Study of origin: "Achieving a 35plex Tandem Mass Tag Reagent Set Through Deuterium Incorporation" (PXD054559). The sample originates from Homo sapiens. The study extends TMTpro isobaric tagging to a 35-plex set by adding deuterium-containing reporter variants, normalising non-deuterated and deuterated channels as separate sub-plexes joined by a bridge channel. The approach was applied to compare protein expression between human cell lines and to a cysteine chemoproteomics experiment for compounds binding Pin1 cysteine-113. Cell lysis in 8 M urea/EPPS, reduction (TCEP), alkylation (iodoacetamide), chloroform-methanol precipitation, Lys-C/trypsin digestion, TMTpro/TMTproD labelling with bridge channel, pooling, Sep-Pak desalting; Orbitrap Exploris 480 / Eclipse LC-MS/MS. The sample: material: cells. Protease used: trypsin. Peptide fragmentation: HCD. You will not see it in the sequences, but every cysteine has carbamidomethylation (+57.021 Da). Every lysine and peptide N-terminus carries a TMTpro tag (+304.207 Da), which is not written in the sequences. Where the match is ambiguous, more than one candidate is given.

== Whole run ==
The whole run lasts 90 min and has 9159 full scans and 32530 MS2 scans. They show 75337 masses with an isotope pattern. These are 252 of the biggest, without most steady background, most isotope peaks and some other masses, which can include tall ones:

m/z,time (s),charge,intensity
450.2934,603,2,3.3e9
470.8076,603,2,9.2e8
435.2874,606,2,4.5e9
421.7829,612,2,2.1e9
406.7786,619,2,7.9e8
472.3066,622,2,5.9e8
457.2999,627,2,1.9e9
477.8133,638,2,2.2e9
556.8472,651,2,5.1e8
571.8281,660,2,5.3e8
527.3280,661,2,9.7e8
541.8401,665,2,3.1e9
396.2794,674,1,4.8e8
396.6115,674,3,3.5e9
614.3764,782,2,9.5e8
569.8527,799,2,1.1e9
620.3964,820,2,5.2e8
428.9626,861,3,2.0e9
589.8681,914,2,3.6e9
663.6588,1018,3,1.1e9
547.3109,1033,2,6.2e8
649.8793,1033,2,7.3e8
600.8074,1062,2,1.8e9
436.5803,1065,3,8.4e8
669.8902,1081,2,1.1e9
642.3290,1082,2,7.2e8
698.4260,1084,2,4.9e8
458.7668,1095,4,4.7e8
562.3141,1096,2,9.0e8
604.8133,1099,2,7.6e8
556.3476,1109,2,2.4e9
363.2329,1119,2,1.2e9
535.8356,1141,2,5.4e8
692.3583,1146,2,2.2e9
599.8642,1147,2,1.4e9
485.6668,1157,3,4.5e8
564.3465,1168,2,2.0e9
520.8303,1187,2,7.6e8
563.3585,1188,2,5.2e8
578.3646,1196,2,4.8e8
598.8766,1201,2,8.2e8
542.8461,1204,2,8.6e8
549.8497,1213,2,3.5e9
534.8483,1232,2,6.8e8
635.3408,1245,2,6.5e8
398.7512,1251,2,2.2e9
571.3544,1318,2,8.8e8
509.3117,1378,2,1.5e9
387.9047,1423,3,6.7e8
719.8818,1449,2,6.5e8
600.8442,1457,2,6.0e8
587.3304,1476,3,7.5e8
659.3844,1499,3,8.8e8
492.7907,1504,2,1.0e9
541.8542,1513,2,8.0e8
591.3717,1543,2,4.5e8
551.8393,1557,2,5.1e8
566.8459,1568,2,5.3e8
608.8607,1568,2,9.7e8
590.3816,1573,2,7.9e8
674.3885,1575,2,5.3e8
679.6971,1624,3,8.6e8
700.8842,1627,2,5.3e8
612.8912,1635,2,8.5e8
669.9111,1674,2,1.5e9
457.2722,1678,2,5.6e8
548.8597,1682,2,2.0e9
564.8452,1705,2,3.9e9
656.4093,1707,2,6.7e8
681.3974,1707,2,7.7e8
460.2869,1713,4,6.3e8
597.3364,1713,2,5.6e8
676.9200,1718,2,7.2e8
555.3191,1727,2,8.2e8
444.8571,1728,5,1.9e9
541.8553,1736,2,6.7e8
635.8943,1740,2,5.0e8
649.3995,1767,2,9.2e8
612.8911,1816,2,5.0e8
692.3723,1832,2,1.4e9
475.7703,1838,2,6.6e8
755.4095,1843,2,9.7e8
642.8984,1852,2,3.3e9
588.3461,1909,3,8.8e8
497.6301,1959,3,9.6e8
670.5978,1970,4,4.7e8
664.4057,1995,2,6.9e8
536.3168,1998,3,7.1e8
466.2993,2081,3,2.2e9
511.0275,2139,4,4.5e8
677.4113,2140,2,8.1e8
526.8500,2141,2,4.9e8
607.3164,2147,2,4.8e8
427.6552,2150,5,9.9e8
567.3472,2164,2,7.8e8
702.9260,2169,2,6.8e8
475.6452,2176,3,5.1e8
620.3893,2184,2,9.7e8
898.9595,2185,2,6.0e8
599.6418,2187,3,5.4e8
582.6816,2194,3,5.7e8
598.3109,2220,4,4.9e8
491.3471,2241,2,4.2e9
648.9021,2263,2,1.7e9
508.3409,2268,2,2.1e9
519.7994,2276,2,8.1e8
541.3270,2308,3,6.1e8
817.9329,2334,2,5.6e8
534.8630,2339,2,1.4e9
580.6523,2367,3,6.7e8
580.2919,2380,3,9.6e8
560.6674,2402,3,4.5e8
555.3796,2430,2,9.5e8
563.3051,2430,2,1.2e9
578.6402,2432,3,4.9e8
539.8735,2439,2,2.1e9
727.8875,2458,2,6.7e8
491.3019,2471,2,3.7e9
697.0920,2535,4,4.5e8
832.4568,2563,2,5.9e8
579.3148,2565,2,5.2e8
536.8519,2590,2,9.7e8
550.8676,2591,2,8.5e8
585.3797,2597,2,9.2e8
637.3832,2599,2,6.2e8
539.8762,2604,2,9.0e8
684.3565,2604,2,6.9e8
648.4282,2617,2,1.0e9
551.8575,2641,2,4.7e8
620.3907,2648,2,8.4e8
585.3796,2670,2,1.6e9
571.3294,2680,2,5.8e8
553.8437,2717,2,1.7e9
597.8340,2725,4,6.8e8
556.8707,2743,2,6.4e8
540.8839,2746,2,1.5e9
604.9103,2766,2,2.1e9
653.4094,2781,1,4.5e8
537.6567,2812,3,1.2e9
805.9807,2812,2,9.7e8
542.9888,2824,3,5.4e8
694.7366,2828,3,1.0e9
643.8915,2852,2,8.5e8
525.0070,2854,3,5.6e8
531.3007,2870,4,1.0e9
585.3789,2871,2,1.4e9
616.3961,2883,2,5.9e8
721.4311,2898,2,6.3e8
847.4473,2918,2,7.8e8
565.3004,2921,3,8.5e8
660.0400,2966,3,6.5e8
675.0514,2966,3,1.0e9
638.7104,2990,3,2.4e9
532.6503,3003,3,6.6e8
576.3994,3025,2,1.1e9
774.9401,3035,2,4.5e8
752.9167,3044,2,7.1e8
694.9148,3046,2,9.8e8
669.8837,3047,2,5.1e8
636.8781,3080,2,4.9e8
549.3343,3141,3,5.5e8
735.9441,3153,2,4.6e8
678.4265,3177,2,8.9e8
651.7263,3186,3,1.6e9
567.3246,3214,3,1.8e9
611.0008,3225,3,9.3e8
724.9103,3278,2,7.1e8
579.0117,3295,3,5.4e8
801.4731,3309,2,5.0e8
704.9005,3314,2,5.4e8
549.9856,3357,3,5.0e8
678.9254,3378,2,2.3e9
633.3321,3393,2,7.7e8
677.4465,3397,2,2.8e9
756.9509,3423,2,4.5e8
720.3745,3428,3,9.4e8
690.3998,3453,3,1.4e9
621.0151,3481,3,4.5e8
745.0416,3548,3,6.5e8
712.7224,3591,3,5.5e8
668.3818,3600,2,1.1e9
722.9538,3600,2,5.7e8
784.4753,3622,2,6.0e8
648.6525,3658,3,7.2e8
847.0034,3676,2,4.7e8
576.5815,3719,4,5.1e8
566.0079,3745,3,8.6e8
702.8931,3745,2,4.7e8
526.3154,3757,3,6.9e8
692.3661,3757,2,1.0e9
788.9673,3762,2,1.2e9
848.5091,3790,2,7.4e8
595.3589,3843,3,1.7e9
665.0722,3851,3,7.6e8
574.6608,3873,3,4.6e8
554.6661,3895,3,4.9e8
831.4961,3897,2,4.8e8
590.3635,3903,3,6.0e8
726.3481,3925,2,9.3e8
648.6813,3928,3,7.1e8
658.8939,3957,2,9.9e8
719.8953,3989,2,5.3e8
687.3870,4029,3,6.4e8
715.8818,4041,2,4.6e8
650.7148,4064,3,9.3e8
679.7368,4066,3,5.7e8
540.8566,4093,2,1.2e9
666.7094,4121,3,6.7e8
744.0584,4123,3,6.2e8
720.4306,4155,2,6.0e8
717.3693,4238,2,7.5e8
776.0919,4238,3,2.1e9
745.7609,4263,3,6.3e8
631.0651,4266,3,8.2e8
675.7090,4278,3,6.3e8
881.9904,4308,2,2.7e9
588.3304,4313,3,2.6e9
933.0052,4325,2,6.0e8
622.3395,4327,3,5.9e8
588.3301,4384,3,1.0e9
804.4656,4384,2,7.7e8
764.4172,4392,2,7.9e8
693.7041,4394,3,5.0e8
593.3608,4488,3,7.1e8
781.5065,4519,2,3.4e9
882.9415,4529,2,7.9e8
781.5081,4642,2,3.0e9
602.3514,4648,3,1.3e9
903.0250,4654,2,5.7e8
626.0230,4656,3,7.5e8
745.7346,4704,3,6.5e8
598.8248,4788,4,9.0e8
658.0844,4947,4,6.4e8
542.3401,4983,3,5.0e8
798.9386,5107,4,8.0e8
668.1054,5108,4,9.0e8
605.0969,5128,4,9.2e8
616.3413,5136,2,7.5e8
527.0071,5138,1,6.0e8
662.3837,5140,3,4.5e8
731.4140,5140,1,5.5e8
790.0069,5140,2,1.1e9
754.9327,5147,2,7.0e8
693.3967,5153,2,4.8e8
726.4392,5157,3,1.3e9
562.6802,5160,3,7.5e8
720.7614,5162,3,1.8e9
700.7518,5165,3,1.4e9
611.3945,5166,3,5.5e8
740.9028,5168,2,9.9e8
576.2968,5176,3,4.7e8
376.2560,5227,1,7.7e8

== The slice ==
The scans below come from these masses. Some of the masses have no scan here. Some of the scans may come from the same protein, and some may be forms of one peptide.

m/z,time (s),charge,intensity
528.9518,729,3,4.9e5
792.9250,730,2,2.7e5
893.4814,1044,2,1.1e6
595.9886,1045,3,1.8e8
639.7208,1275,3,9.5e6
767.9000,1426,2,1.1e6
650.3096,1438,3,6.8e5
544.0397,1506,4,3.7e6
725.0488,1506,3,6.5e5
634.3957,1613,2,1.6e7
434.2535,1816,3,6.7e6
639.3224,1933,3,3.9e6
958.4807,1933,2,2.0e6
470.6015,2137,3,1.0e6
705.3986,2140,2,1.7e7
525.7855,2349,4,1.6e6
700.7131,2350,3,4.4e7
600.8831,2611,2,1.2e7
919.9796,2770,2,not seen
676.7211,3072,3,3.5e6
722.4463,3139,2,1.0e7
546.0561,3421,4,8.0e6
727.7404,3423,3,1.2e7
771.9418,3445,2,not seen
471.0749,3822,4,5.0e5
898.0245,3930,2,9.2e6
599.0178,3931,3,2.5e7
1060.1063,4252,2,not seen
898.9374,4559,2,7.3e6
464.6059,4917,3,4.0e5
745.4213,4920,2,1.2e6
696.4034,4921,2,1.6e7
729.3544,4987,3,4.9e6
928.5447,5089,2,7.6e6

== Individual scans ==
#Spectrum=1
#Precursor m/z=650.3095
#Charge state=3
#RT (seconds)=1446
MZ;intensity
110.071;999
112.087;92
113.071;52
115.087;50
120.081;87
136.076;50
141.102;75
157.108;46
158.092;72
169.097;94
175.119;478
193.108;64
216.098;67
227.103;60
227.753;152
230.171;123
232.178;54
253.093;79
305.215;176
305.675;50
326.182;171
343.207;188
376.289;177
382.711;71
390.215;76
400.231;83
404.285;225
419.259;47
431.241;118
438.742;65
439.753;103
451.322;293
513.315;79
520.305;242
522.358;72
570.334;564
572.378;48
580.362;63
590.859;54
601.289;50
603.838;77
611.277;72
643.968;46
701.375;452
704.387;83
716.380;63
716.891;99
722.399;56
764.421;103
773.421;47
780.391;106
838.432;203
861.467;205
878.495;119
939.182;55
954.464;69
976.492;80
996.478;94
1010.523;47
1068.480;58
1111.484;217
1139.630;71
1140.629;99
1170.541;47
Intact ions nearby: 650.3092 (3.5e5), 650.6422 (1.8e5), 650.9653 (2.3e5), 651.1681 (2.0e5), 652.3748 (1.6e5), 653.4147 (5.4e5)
Peaks accounted for: imm H 110.071 | imm R-NH3 112.087 | internal PA-CO 141.102 | y1-H2O 157.108 | y1-NH3 158.092 | internal PA 169.097 | y1 175.119 | internal DH 253.093 | tag ion 305.215 | y3-NH3 326.182 | y3 343.207 | b2 419.259 | y5 513.315 | b3 520.305 | y6 570.334 | y7 701.375 | b5 780.391 | y8 838.432 | b7 996.478 | y10 1068.480 | b8 1111.484
Plausible peptides:
#1 GGTMETDDHMGGIPAR - 99%

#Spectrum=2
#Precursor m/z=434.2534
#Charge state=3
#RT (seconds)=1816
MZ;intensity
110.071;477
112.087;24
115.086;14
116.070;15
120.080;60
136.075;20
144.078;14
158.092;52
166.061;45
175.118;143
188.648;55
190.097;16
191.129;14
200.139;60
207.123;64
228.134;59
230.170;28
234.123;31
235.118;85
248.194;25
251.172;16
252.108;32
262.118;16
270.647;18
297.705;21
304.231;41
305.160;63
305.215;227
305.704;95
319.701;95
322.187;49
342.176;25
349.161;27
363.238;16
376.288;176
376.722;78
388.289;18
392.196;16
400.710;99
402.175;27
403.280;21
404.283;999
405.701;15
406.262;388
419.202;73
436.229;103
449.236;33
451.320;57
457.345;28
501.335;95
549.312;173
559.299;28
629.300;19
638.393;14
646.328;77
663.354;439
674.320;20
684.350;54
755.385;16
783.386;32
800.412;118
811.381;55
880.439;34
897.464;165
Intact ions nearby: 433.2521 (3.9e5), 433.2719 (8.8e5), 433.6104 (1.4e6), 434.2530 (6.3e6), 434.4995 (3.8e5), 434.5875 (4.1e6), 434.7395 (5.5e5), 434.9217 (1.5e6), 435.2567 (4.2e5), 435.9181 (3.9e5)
Peaks accounted for: imm H 110.071 | imm R-NH3 112.087 | imm F 120.080 | y1-NH3 158.092 | y1 175.118 | internal NI-CO 200.139 | internal PH-CO 207.123 | internal NI 228.134 | internal NF-CO 234.123 | internal PH 235.118 | internal HN 252.108 | internal NF 262.118 | y2-NH3 305.160 | tag ion 305.215 | b3++ 319.701 | y2 322.187 | internal NIN 342.176 | internal PHN 349.161 | a1 376.288 | b4++ 376.722 | y6-NH3++ 392.196 | y6++ 400.710 | b1 404.283 | y3-NH3 419.202 | y3 436.229 | y7++ 449.236 | b2 501.335 | y4 549.312 | b3 638.393 | y5-NH3 646.328 | y5 663.354 | y6-NH3 783.386 | y6 800.412 | y7-NH3 880.439 | y7 897.464
Plausible peptides:
#1 VPHNINFR - 99%

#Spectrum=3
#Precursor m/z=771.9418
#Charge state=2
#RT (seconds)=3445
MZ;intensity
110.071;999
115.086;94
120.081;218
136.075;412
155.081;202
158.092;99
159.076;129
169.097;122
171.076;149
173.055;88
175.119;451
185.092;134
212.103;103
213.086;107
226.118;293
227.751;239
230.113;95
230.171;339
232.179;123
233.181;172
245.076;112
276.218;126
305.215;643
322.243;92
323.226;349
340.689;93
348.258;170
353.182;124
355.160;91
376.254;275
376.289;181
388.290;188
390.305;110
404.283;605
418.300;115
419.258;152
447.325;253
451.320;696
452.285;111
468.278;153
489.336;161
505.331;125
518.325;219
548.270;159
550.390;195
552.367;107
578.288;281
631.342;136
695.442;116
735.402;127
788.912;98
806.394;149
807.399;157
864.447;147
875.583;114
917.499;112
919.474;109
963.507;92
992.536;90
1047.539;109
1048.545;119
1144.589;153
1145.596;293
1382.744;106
Peaks accounted for: nothing assigned
Plausible peptides: none found

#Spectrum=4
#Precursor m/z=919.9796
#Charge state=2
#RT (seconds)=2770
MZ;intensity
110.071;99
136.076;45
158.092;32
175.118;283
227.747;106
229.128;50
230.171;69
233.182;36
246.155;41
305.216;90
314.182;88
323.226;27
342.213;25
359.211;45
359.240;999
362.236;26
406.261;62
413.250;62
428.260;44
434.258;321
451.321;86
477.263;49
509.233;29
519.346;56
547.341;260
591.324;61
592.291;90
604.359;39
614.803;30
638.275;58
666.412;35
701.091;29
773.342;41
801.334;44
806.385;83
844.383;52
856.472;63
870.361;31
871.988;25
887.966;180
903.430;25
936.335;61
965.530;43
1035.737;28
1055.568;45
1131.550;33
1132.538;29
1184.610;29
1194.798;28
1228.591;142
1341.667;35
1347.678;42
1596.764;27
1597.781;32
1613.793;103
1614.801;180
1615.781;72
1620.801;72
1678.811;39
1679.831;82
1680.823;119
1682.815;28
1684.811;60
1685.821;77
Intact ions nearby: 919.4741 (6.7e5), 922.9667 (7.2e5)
Peaks accounted for: nothing assigned
Plausible peptides: no reliable match

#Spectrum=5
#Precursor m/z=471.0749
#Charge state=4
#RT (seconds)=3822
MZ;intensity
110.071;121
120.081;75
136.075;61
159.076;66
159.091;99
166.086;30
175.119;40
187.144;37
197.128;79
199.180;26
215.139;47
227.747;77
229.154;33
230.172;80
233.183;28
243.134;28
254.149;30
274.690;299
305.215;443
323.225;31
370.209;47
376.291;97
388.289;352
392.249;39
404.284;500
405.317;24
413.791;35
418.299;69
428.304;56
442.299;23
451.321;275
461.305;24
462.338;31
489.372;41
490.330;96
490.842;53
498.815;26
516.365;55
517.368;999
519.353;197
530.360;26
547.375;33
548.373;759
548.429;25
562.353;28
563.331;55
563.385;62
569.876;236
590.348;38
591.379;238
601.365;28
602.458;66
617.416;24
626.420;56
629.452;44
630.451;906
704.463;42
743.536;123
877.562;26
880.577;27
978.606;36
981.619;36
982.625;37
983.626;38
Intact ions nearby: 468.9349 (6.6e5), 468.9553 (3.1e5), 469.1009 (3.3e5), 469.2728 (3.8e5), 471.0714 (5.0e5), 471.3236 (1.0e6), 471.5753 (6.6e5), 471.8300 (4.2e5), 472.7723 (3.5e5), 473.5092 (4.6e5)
Peaks accounted for: internal TG 159.076 | internal LT-CO 187.144 | internal LT-H2O 197.128 | internal LT 215.139 | y2++ 274.690 | tag ion 305.215 | a1 376.291 | b1 404.284 | y1 451.321 | internal GK-CO 462.338 | a2 489.372 | internal GK 490.330 | y3++ 490.842 | b2 517.368 | y4++ 519.353 | y2-H2O 530.360 | y2 548.373 | y5++ 569.876 | internal TGK 591.379 | a3 602.458 | y6-H2O++ 617.416 | y6++ 626.420 | b3 630.451 | internal LTGK 704.463 | b4 743.536
Plausible peptides:
#1 VLLLTGKPK - 99%

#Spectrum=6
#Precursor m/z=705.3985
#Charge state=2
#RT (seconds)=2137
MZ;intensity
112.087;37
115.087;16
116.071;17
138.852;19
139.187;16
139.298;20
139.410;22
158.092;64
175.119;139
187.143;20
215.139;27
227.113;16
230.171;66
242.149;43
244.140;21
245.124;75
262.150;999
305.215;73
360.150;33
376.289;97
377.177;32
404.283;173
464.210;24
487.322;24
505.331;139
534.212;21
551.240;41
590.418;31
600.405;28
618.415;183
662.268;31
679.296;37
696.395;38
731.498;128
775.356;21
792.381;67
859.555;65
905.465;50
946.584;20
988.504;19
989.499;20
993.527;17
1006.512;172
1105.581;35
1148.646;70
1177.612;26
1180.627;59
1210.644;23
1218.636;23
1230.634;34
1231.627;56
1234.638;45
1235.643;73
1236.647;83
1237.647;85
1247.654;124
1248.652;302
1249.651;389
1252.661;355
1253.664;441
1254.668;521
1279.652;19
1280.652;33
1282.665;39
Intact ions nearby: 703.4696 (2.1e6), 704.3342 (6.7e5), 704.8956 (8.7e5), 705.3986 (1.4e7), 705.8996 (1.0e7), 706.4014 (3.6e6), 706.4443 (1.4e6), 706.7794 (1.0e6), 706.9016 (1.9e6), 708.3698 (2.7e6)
Peaks accounted for: imm R-NH3 112.087 | y1-NH3 158.092 | y1 175.119 | internal TI-CO 187.143 | internal TI 215.139 | internal LQ 242.149 | y2-H2O 244.140 | y2-NH3 245.124 | y2 262.150 | tag ion 305.215 | y3-NH3 360.150 | a1 376.289 | y3 377.177 | b1 404.283 | y4 464.210 | b2-H2O 487.322 | b2 505.331 | y5-NH3 534.212 | y5 551.240 | a3 590.418 | b3-H2O 600.405 | b3 618.415 | y6-NH3 662.268 | y6 679.296 | precursor-H2O++ 696.395 | b4 731.498 | y7-NH3 775.356 | y7 792.381 | b5 859.555 | y8 905.465 | b6 946.584 | y9-H2O 988.504 | y9-H2O iso1 989.499 | y9 1006.512 | b8 1148.646
Plausible peptides:
#1 VTILQSSDSR - 99%

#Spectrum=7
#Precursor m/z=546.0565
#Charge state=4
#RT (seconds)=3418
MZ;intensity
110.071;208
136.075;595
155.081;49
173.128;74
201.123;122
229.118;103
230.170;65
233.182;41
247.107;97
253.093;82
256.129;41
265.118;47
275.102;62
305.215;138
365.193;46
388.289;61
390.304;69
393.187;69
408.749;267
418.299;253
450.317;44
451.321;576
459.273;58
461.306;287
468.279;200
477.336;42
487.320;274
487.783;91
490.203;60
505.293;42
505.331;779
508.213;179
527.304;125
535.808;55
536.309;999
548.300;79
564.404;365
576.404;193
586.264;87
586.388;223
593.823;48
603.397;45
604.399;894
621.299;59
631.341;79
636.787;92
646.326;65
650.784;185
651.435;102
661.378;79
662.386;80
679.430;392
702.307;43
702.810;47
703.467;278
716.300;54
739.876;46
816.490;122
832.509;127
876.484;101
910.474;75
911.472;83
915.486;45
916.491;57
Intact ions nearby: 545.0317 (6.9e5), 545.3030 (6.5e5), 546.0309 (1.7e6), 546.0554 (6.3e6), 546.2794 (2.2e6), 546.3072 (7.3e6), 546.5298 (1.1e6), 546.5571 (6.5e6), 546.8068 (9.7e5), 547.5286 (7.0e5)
Peaks accounted for: imm H 110.071 | imm Y 136.075 | internal PG 155.081 | internal VE-CO 201.123 | internal VE 229.118 | internal HD 253.093 | internal PGT 256.129 | tag ion 305.215 | a1 390.304 | internal PGTH 393.187 | y4++ 408.749 | b1 418.299 | y1 451.321 | y5++ 459.273 | a2 477.336 | b2-H2O 487.320 | y6++ 487.783 | b2 505.331 | internal PGTHD 508.213 | y7-H2O++ 527.304 | y7++ 536.309 | y2 564.404 | a3 576.404 | b3-H2O 586.388 | y8++ 593.823 | b3 604.399 | internal PGTHDL 621.299 | y3 679.430 | b4 703.467 | y10++ 739.876 | y4 816.490 | b5 832.509
Plausible peptides:
#1 LSVVEYDPGTHDLK - 99%

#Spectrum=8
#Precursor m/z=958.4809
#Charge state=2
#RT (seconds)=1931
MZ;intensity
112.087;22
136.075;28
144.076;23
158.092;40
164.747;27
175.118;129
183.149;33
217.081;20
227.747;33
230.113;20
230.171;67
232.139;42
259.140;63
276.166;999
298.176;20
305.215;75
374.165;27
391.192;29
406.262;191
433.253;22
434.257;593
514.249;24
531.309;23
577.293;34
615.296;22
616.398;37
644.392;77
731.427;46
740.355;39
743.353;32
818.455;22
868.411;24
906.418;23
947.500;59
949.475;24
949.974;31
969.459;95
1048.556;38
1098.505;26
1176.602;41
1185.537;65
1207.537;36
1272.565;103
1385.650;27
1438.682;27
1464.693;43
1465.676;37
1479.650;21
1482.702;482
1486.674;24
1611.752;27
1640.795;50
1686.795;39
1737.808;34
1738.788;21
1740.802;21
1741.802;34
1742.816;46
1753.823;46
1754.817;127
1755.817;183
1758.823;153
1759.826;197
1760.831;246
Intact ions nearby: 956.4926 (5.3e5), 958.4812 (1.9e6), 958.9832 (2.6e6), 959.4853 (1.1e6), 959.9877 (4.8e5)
Peaks accounted for: imm R-NH3 112.087 | imm Y 136.075 | y1-NH3 158.092 | y1 175.118 | internal SE 217.081 | internal TQ 230.113 | y2-NH3 259.140 | y2 276.166 | internal PLS 298.176 | tag ion 305.215 | y3-NH3 374.165 | y3 391.192 | a1 406.262 | b1 434.257 | internal PLSSE 514.249 | b2 531.309 | y5 577.293 | internal PLSSET 615.296 | a3 616.398 | b3 644.392 | b4 731.427 | y6 740.355 | b5 818.455 | y7 868.411 | b6 947.500 | precursor-H2O++ 949.475 | precursor-NH3++ 949.974 | y8 969.459 | y9 1098.505 | b8 1176.602 | y10 1185.537 | y11 1272.565 | y12 1385.650 | y13-H2O 1464.693 | y13-NH3 1465.676 | y13 1482.702 | b12 1640.795
Plausible peptides:
#1 EPLSSETQYSVDTR - 99%

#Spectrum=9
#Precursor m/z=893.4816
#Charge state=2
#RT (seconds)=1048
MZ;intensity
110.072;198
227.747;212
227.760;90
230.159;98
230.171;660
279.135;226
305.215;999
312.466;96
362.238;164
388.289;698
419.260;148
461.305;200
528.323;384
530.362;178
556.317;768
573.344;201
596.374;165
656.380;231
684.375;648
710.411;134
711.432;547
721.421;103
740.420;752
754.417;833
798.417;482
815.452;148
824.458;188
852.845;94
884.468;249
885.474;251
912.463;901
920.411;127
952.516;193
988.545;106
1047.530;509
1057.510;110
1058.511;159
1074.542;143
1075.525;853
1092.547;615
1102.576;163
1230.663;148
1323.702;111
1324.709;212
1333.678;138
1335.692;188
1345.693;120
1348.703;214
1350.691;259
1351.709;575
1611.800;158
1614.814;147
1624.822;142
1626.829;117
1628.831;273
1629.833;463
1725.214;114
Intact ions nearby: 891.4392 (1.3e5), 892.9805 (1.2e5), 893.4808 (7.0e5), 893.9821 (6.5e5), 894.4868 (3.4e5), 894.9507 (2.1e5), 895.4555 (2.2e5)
Peaks accounted for: imm H 110.072 | y2 279.135 | tag ion 305.215 | b1 362.238 | b2 419.260 | a3 528.323 | internal KP 530.362 | b3 556.317 | internal YK 596.374 | a4 656.380 | b4 684.375 | internal NYK 710.411 | y3 711.432 | b8++ 754.417 | b5 798.417 | internal NNYK 824.458 | precursor-H2O++ 884.468 | b6 912.463 | y5 988.545 | a7 1047.530 | b7-H2O 1057.510 | b7-NH3 1058.511 | b7 1075.525 | y6 1102.576 | y8-NH3 1350.691
Plausible peptides:
#1 GGHQNNYKPY - 99%

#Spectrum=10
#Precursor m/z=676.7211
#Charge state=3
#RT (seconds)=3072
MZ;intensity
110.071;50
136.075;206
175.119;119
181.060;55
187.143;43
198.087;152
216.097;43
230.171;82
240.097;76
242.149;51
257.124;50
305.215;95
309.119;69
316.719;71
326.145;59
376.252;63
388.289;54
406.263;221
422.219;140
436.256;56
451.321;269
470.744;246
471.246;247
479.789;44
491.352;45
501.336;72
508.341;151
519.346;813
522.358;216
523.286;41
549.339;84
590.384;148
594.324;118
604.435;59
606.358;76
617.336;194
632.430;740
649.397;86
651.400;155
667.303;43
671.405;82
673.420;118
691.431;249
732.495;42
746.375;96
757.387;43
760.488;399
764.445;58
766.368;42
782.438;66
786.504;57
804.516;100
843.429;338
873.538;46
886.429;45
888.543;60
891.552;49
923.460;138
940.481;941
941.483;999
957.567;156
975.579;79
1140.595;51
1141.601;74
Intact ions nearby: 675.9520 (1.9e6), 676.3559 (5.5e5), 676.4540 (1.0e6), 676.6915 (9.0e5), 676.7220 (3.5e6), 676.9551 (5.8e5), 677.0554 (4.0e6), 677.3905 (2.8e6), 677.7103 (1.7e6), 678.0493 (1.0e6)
Peaks accounted for: y1 175.119 | internal QS-H2O 198.087 | internal QS 216.097 | internal LQ 242.149 | internal QQ 257.124 | tag ion 305.215 | b1 406.263 | y7++ 422.219 | y8++ 470.744 | y8++ iso1 471.246 | a2 491.352 | b2-H2O 501.336 | b2 519.346 | a3 604.435 | y5 617.336 | b3 632.430 | internal PPESQQ 667.303 | a4 732.495 | y6 746.375 | b4 760.488 | y7 843.429 | b5 888.543 | y8-NH3 923.460 | y8 940.481 | y8 iso1 941.483 | b6-H2O 957.567 | b6 975.579 | y10 1140.595
Plausible peptides:
#1 TLLQQSLPPESQQVR - 99%
Further peaks fit a co-eluting peptide: TLATLSENNMEAK [z=3] - y1 451.321 | y2 522.358 | b3 590.384 | y3 651.400 | b4 691.431 | y4 782.438 | b5 804.516

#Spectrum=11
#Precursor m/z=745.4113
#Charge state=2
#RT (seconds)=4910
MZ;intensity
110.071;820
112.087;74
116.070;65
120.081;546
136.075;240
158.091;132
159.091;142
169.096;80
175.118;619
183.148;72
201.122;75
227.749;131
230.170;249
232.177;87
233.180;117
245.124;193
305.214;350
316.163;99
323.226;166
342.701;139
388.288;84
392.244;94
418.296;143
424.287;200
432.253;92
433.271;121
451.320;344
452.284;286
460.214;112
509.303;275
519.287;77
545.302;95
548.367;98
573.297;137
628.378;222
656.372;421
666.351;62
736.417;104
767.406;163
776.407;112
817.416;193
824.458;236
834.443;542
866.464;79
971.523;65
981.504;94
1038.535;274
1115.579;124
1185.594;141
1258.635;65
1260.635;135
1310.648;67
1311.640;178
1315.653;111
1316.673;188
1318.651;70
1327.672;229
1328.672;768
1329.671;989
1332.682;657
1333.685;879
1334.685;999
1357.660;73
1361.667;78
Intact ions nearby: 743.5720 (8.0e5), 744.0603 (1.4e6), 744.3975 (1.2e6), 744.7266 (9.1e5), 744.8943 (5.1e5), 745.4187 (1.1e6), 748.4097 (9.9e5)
Peaks accounted for: imm R-NH3 112.087 | imm F 120.081 | y1-NH3 158.091 | y1 175.118 | y2-NH3 245.124 | tag ion 305.214 | internal FPA 316.163 | a1 424.287 | y4 432.253 | b1 452.284 | internal PAFSG 460.214 | b2 509.303 | y5 519.287 | internal PAFSGI 573.297 | a3 628.378 | b3 656.372 | y6 666.351 | y8-NH3 817.416 | b5 824.458 | y8 834.443 | b6 971.523 | y9 981.504 | y10 1038.535 | b8 1115.579
Plausible peptides:
#1 FGFPAFSGISR - 99%

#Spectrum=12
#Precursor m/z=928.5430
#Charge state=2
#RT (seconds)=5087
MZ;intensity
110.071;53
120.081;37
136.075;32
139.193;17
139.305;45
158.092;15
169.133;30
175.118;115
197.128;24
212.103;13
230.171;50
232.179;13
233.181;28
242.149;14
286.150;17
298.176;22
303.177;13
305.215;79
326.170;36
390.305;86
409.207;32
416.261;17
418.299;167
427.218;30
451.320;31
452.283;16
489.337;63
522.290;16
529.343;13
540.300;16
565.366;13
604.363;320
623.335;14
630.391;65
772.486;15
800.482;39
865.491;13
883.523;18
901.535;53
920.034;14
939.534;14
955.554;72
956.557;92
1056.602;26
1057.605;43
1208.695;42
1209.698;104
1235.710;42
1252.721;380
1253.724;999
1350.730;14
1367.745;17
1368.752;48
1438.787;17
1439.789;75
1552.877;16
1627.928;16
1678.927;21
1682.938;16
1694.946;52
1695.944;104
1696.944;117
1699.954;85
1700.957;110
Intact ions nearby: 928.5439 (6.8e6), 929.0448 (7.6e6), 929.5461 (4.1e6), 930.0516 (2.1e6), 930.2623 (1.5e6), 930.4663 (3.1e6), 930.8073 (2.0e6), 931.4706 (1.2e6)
Peaks accounted for: y1-NH3 158.092 | y1 175.118 | y2-NH3 286.150 | internal PVT 298.176 | y2 303.177 | tag ion 305.215 | internal PVE 326.170 | a1 390.305 | y3 416.261 | b1 418.299 | internal TPVE 427.218 | b2 489.337 | y4 529.343 | internal PVETI 540.300 | b3 604.363 | internal PVTPVE 623.335 | y5 630.391 | a5 772.486 | b5 800.482 | b6-H2O 883.523 | b6 901.535 | precursor-NH3++ 920.034 | y8 955.554 | y9 1056.602 | b9-H2O 1208.695 | y11-NH3 1235.710 | y11 1252.721 | y12-NH3 1350.730 | y12 1367.745 | y13 1438.787
Plausible peptides:
#1 LADPVTPVETILQR - 99%

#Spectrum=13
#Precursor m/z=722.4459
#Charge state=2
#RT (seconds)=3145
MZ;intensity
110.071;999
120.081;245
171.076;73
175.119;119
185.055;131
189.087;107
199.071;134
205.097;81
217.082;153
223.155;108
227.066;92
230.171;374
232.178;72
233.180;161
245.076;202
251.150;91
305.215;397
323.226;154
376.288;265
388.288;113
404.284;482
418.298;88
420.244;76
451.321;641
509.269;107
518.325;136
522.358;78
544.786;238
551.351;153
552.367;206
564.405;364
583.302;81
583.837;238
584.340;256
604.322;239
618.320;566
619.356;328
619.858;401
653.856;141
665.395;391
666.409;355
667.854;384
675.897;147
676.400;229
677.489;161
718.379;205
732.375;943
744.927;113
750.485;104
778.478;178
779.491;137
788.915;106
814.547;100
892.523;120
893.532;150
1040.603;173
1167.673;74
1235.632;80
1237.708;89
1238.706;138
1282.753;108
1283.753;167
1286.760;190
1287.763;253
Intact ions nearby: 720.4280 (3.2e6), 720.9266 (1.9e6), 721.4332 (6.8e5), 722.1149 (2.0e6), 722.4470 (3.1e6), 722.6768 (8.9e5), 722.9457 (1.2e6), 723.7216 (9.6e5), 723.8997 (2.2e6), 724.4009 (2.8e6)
Peaks accounted for: imm F 120.081 | tag ion 305.215 | a1 376.288 | b1 404.284 | y1 451.321 | b2 551.351 | y2 552.367 | b3 665.395 | y3 666.409 | a4 750.485 | b4 778.478 | y4 779.491 | b5 892.523 | y5 893.532 | y6 1040.603
Plausible peptides:
#1 VFNINTK - 99%

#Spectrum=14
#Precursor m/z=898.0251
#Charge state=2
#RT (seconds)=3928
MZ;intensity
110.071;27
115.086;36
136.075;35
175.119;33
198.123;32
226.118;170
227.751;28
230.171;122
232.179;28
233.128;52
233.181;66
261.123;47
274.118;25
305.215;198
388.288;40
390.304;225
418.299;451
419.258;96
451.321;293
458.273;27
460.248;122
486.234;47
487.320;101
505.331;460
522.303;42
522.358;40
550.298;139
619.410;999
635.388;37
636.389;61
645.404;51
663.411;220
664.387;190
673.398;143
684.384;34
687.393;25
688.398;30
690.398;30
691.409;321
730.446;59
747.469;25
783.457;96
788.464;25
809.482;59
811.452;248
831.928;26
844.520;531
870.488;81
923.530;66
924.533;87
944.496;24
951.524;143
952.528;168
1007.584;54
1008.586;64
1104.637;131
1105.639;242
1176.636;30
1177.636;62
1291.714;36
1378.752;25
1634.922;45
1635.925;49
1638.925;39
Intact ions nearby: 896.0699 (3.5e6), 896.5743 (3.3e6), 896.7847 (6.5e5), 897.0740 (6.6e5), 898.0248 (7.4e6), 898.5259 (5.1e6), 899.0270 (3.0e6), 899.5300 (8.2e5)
Peaks accounted for: imm Y 136.075 | internal PQ-CO 198.123 | internal PQ 226.118 | internal PY-CO 233.128 | internal PY 261.123 | internal SW 274.118 | tag ion 305.215 | a1 390.304 | b1 418.299 | y1 451.321 | internal PYPQ 486.234 | b2-H2O 487.320 | b2 505.331 | y2 522.358 | y3 619.410 | a3 663.411 | b3-H2O 673.398 | b3 691.409 | y4-NH3 730.446 | y4 747.469 | b4 788.464 | y5 844.520 | a5 923.530 | b5 951.524 | b5 iso1 952.528 | y6 1007.584 | y6 iso1 1008.586 | y7 1104.637 | b7 1176.636
Plausible peptides:
#1 ISWPYPQPAK - 99%

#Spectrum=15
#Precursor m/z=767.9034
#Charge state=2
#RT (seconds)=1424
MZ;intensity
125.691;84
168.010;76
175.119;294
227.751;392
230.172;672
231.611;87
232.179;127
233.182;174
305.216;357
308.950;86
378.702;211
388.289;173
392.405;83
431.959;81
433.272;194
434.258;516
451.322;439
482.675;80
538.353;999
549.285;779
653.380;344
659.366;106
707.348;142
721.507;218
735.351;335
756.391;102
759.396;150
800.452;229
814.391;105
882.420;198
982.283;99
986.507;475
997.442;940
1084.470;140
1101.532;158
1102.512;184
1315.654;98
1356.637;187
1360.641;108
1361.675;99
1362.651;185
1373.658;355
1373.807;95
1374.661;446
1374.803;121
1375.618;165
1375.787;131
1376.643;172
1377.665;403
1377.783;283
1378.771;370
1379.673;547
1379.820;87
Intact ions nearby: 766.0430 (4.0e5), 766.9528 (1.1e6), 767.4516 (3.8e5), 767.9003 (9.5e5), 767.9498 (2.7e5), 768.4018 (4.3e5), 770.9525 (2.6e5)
Peaks accounted for: tag ion 305.216 | b1 434.258 | y1 451.322 | y2 538.353 | b2 549.285 | y3 653.380 | b4 735.351 | precursor-NH3++ 759.396 | y4 800.452 | b5 882.420 | y6 986.507 | b6 997.442 | b7 1084.470 | y7 1101.532
Plausible peptides:
#1 EDGEFDSK - 90%

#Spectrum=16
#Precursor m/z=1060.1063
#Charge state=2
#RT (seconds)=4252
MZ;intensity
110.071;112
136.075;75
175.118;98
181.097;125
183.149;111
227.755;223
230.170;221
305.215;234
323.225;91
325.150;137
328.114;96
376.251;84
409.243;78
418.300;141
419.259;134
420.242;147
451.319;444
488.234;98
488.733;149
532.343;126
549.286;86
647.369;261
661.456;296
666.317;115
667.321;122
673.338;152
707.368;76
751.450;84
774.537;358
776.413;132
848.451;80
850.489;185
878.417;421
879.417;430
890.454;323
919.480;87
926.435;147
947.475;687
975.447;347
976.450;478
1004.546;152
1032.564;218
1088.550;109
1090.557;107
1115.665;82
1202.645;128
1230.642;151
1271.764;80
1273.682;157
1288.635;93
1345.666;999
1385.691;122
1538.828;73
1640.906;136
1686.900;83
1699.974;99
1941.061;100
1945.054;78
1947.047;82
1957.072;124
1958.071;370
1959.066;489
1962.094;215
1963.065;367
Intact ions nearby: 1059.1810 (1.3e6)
Peaks accounted for: tag ion 305.215 | b1 420.242 | y1 451.319 | b2 549.286 | y3 661.456 | b8++ 673.338 | a3 707.368 | y4 774.537 | b4 848.451 | y11++ 850.489 | b5 1004.546 | y7 1115.665 | a7 1202.645 | b7 1230.642 | y8 1271.764 | b8 1345.666 | y11 1699.974
Plausible peptides:
#1 DEWLRPEDLPIK - 99%

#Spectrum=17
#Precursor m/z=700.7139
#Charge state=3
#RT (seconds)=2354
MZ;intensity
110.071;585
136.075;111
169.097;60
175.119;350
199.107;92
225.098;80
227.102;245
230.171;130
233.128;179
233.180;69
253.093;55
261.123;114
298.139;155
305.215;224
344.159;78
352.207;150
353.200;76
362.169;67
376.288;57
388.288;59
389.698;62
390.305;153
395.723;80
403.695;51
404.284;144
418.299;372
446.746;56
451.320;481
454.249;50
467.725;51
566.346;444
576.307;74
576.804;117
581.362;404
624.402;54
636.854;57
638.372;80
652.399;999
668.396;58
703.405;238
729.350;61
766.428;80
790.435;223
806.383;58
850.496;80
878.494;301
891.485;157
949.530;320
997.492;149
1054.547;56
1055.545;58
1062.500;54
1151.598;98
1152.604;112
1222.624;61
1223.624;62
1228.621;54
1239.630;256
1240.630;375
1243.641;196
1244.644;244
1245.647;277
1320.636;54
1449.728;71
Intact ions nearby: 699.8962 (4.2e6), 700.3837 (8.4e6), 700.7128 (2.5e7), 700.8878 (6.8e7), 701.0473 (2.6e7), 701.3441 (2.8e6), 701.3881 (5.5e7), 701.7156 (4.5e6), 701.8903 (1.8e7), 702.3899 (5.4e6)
Peaks accounted for: imm H 110.071 | imm Y 136.075 | internal AP 169.097 | internal PE-CO 199.107 | internal SH 225.098 | internal PE 227.102 | internal PY-CO 233.128 | internal HD 253.093 | internal PY 261.123 | internal APE 298.139 | tag ion 305.215 | internal PYT-H2O 344.159 | y3++ 352.207 | internal PYT 362.169 | a1 390.305 | y4++ 395.723 | b1 418.299 | y1 451.320 | y2 566.346 | y7++ 576.307 | b2 581.362 | a3 624.402 | b3 652.399 | y3 703.405 | y4 790.435 | a5 850.496 | b5 878.494 | y5 891.485 | b6 949.530 | y6 1054.547 | y6 iso1 1055.545 | y7 1151.598 | y7 iso1 1152.604
Plausible peptides:
#1 IYAPEAPYTSHDK - 99%

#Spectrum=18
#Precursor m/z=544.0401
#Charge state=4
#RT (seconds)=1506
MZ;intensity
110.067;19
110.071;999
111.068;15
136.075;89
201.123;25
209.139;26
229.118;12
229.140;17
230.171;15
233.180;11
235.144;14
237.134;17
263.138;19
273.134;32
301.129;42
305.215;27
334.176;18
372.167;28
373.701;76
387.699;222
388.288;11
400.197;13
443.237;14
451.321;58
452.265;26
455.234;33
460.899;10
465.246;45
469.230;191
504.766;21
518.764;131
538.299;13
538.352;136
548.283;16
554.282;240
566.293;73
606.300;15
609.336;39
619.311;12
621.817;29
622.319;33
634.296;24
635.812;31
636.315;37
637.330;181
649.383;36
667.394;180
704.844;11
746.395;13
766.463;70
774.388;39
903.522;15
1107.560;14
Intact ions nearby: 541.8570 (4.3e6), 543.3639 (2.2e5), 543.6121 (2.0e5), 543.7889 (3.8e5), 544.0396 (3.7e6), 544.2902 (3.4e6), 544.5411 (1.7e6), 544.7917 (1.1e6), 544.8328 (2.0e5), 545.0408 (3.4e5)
Peaks accounted for: imm H 110.071 | imm Y 136.075 | internal VE-CO 201.123 | internal HV-CO 209.139 | internal VE 229.118 | internal YV-CO 235.144 | internal HV 237.134 | internal YV 263.138 | internal HY-CO 273.134 | internal HY 301.129 | tag ion 305.215 | internal YVA 334.176 | internal AHY 372.167 | b4++ 387.699 | internal HYV 400.197 | y1 451.321 | y5++ 452.265 | b1 465.246 | b5++ 469.230 | b6++ 518.764 | a2 538.299 | y2 538.352 | b2-H2O 548.283 | b7++ 554.282 | b2 566.293 | a3 609.336 | b8++ 635.812 | b8++ iso1 636.315 | b3 637.330 | y3-H2O 649.383 | y3 667.394 | a4 746.395 | y4 766.463 | b4 774.388 | y5 903.522 | b7 1107.560
Plausible peptides:
#1 CTAHYVAYHVESK - 99%

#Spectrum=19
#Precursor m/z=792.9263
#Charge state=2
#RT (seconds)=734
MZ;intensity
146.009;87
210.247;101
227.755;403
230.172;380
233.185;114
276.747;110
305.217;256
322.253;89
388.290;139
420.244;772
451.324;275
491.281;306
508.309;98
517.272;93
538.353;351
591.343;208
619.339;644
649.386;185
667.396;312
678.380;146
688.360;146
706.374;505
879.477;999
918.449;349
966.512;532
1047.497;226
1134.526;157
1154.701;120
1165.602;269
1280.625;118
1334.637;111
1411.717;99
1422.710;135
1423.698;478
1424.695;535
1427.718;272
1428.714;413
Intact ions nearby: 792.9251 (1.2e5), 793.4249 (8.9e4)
Peaks accounted for: tag ion 305.217 | b1 420.244 | y1 451.324 | b2 491.281 | y2 538.353 | a3 591.343 | b3 619.339 | y3-H2O 649.386 | y3 667.396 | a4 678.380 | b4-H2O 688.360 | b4 706.374 | y5 879.477 | b6 918.449 | y6 966.512 | b7 1047.497 | b8 1134.526 | y8 1165.602
Plausible peptides:
#1 DAQSPDESK - 90%

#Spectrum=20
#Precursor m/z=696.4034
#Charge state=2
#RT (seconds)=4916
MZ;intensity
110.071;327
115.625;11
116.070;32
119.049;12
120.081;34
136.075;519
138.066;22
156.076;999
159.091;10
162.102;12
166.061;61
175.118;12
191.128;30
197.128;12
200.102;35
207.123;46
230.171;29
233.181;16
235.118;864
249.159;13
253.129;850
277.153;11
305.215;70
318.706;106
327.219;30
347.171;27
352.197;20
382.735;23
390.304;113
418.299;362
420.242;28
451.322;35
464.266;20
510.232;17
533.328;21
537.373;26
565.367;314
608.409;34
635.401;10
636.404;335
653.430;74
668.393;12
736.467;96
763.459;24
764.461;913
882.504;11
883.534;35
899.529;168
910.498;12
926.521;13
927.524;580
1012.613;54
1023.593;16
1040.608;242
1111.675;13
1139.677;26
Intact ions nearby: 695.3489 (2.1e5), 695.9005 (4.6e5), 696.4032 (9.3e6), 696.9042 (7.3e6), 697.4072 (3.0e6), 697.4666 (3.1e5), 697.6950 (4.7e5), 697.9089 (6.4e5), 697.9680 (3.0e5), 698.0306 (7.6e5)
Peaks accounted for: imm H 110.071 | imm F 120.081 | imm Y 136.075 | y1-H2O 138.066 | y1 156.076 | internal VP 197.128 | internal AQ 200.102 | y2-H2O 235.118 | internal YL-CO 249.159 | y2 253.129 | internal YL 277.153 | tag ion 305.215 | internal FAQ 347.171 | y3 352.197 | a1 390.304 | b1 418.299 | internal FAQY 510.232 | a2 537.373 | b2 565.367 | a3 608.409 | b3 636.404 | a4 736.467 | b4 764.461 | a5 899.529 | b5-NH3 910.498 | b5 927.524 | a6 1012.613 | b6 1040.608 | a7 1111.675 | b7 1139.677
Plausible peptides:
#1 IFAQYLVPH - 99%

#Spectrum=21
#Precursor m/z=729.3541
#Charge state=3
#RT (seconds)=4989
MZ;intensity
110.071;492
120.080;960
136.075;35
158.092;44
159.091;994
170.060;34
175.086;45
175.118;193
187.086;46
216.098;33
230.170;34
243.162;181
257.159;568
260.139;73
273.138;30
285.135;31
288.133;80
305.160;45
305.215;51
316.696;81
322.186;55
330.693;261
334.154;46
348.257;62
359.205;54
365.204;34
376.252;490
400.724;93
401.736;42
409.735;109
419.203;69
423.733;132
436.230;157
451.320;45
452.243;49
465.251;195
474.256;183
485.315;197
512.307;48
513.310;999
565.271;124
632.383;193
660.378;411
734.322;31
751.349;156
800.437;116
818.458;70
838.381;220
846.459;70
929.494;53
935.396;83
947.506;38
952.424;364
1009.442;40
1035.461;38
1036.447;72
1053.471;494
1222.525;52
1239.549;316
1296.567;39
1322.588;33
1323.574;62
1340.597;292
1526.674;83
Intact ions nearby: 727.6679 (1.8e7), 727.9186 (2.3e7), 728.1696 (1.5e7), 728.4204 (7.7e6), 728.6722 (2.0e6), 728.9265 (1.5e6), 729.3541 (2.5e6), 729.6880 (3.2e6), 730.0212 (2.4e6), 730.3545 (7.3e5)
Peaks accounted for: imm H 110.071 | imm F 120.080 | y1-NH3 158.092 | imm W 159.091 | y1 175.118 | internal TN 216.098 | b2++ 257.159 | internal WT-CO 260.139 | internal HF 285.135 | internal WT 288.133 | y2-NH3 305.160 | tag ion 305.215 | y2 322.186 | b3++ 330.693 | internal FW 334.154 | a1 348.257 | b1 376.252 | y3-NH3 419.203 | b4++ 423.733 | y3 436.230 | b5-H2O++ 465.251 | b5++ 474.256 | a2 485.315 | b2 513.310 | y4 565.271 | a3 632.383 | b3 660.378 | y5-NH3 734.322 | y5 751.349 | a4 818.458 | y6 838.381 | b4 846.459 | b5-H2O 929.494 | y7-NH3 935.396 | b5 947.506 | y7 952.424 | y8-H2O 1035.461 | y8-NH3 1036.447 | y8 1053.471 | y9-NH3 1222.525 | y9 1239.549 | y10-H2O 1322.588 | y10-NH3 1323.574 | y10 1340.597 | y11 1526.674
Plausible peptides:
#1 AHFWTWTNSWENFR - 99%

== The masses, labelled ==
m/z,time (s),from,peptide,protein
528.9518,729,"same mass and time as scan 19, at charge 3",DAQSPDESK,PDS5A
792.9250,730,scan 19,DAQSPDESK,PDS5A
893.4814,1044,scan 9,GGHQNNYKPY,HNRNPAB
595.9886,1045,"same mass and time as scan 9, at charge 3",GGHQNNYKPY,HNRNPAB
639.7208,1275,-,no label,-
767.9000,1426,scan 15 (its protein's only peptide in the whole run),EDGEFDSK,BARD1 (rests on one peptide)
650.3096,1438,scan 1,GGTMETDDHMGGIPAR,PIPSL (or a close relative)
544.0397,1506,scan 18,CTAHYVAYHVESK,CPSF1
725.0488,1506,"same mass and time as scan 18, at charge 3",CTAHYVAYHVESK,CPSF1
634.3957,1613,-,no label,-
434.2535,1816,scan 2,VPHNINFR,CPSF1
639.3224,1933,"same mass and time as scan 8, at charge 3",EPLSSETQYSVDTR,PIPSL (or a close relative)
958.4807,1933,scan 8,EPLSSETQYSVDTR,PIPSL (or a close relative)
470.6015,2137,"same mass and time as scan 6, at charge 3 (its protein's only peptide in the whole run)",VTILQSSDSR,CIZ1 (rests on one peptide)
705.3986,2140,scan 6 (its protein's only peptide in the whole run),VTILQSSDSR,CIZ1 (rests on one peptide)
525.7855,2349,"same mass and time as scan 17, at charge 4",IYAPEAPYTSHDK,PDS5A
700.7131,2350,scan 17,IYAPEAPYTSHDK,PDS5A
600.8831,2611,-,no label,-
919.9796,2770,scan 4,no label,-
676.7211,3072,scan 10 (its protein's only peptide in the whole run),TLLQQSLPPESQQVR,GGA1 (rests on one peptide)
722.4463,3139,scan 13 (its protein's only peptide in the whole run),VFNINTK,N4BP2 (rests on one peptide)
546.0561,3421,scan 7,LSVVEYDPGTHDLK,CPSF1
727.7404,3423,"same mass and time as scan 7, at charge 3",LSVVEYDPGTHDLK,CPSF1
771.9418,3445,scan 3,no label,-
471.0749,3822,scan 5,VLLLTGKPK,PDS5A
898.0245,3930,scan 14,ISWPYPQPAK,GNL3L
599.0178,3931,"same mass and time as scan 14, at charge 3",ISWPYPQPAK,GNL3L
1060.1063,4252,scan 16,DEWLRPEDLPIK,SARS1
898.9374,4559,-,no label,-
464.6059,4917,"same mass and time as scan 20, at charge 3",IFAQYLVPH,PDS5A
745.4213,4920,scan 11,FGFPAFSGISR,BLVRA
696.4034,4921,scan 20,IFAQYLVPH,PDS5A
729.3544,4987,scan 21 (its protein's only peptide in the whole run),AHFWTWTNSWENFR,GALNS (rests on one peptide)
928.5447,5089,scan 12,LADPVTPVETILQR,GNL3L

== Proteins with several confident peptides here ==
- Scans 1 and 8: 2 peptides of Putative PIP5K1A and PSMD4-like protein (PIPSL, A2A3N6). These scans cover residues 285-298 and 321-336 of its 862 residues. Each could also come from a close relative.
- Scans 2, 7 and 18: 3 peptides of Cleavage and polyadenylation specificity factor subunit 1 (CPSF1, Q10570). These scans cover residues 103-116, 895-902 and 1020-1032 of its 1443 residues.
- Scans 5, 17, 19 and 20: 4 peptides of Sister chromatid cohesion protein PDS5 homolog A (PDS5A, Q29RF7). These scans cover residues 100-112, 468-476, 1062-1070 and 1128-1136 of its 1337 residues.
- Scans 12 and 14: 2 peptides of Guanine nucleotide-binding protein-like 3-like protein (GNL3L, Q9NVN8). These scans cover residues 21-30 and 328-341 of its 582 residues.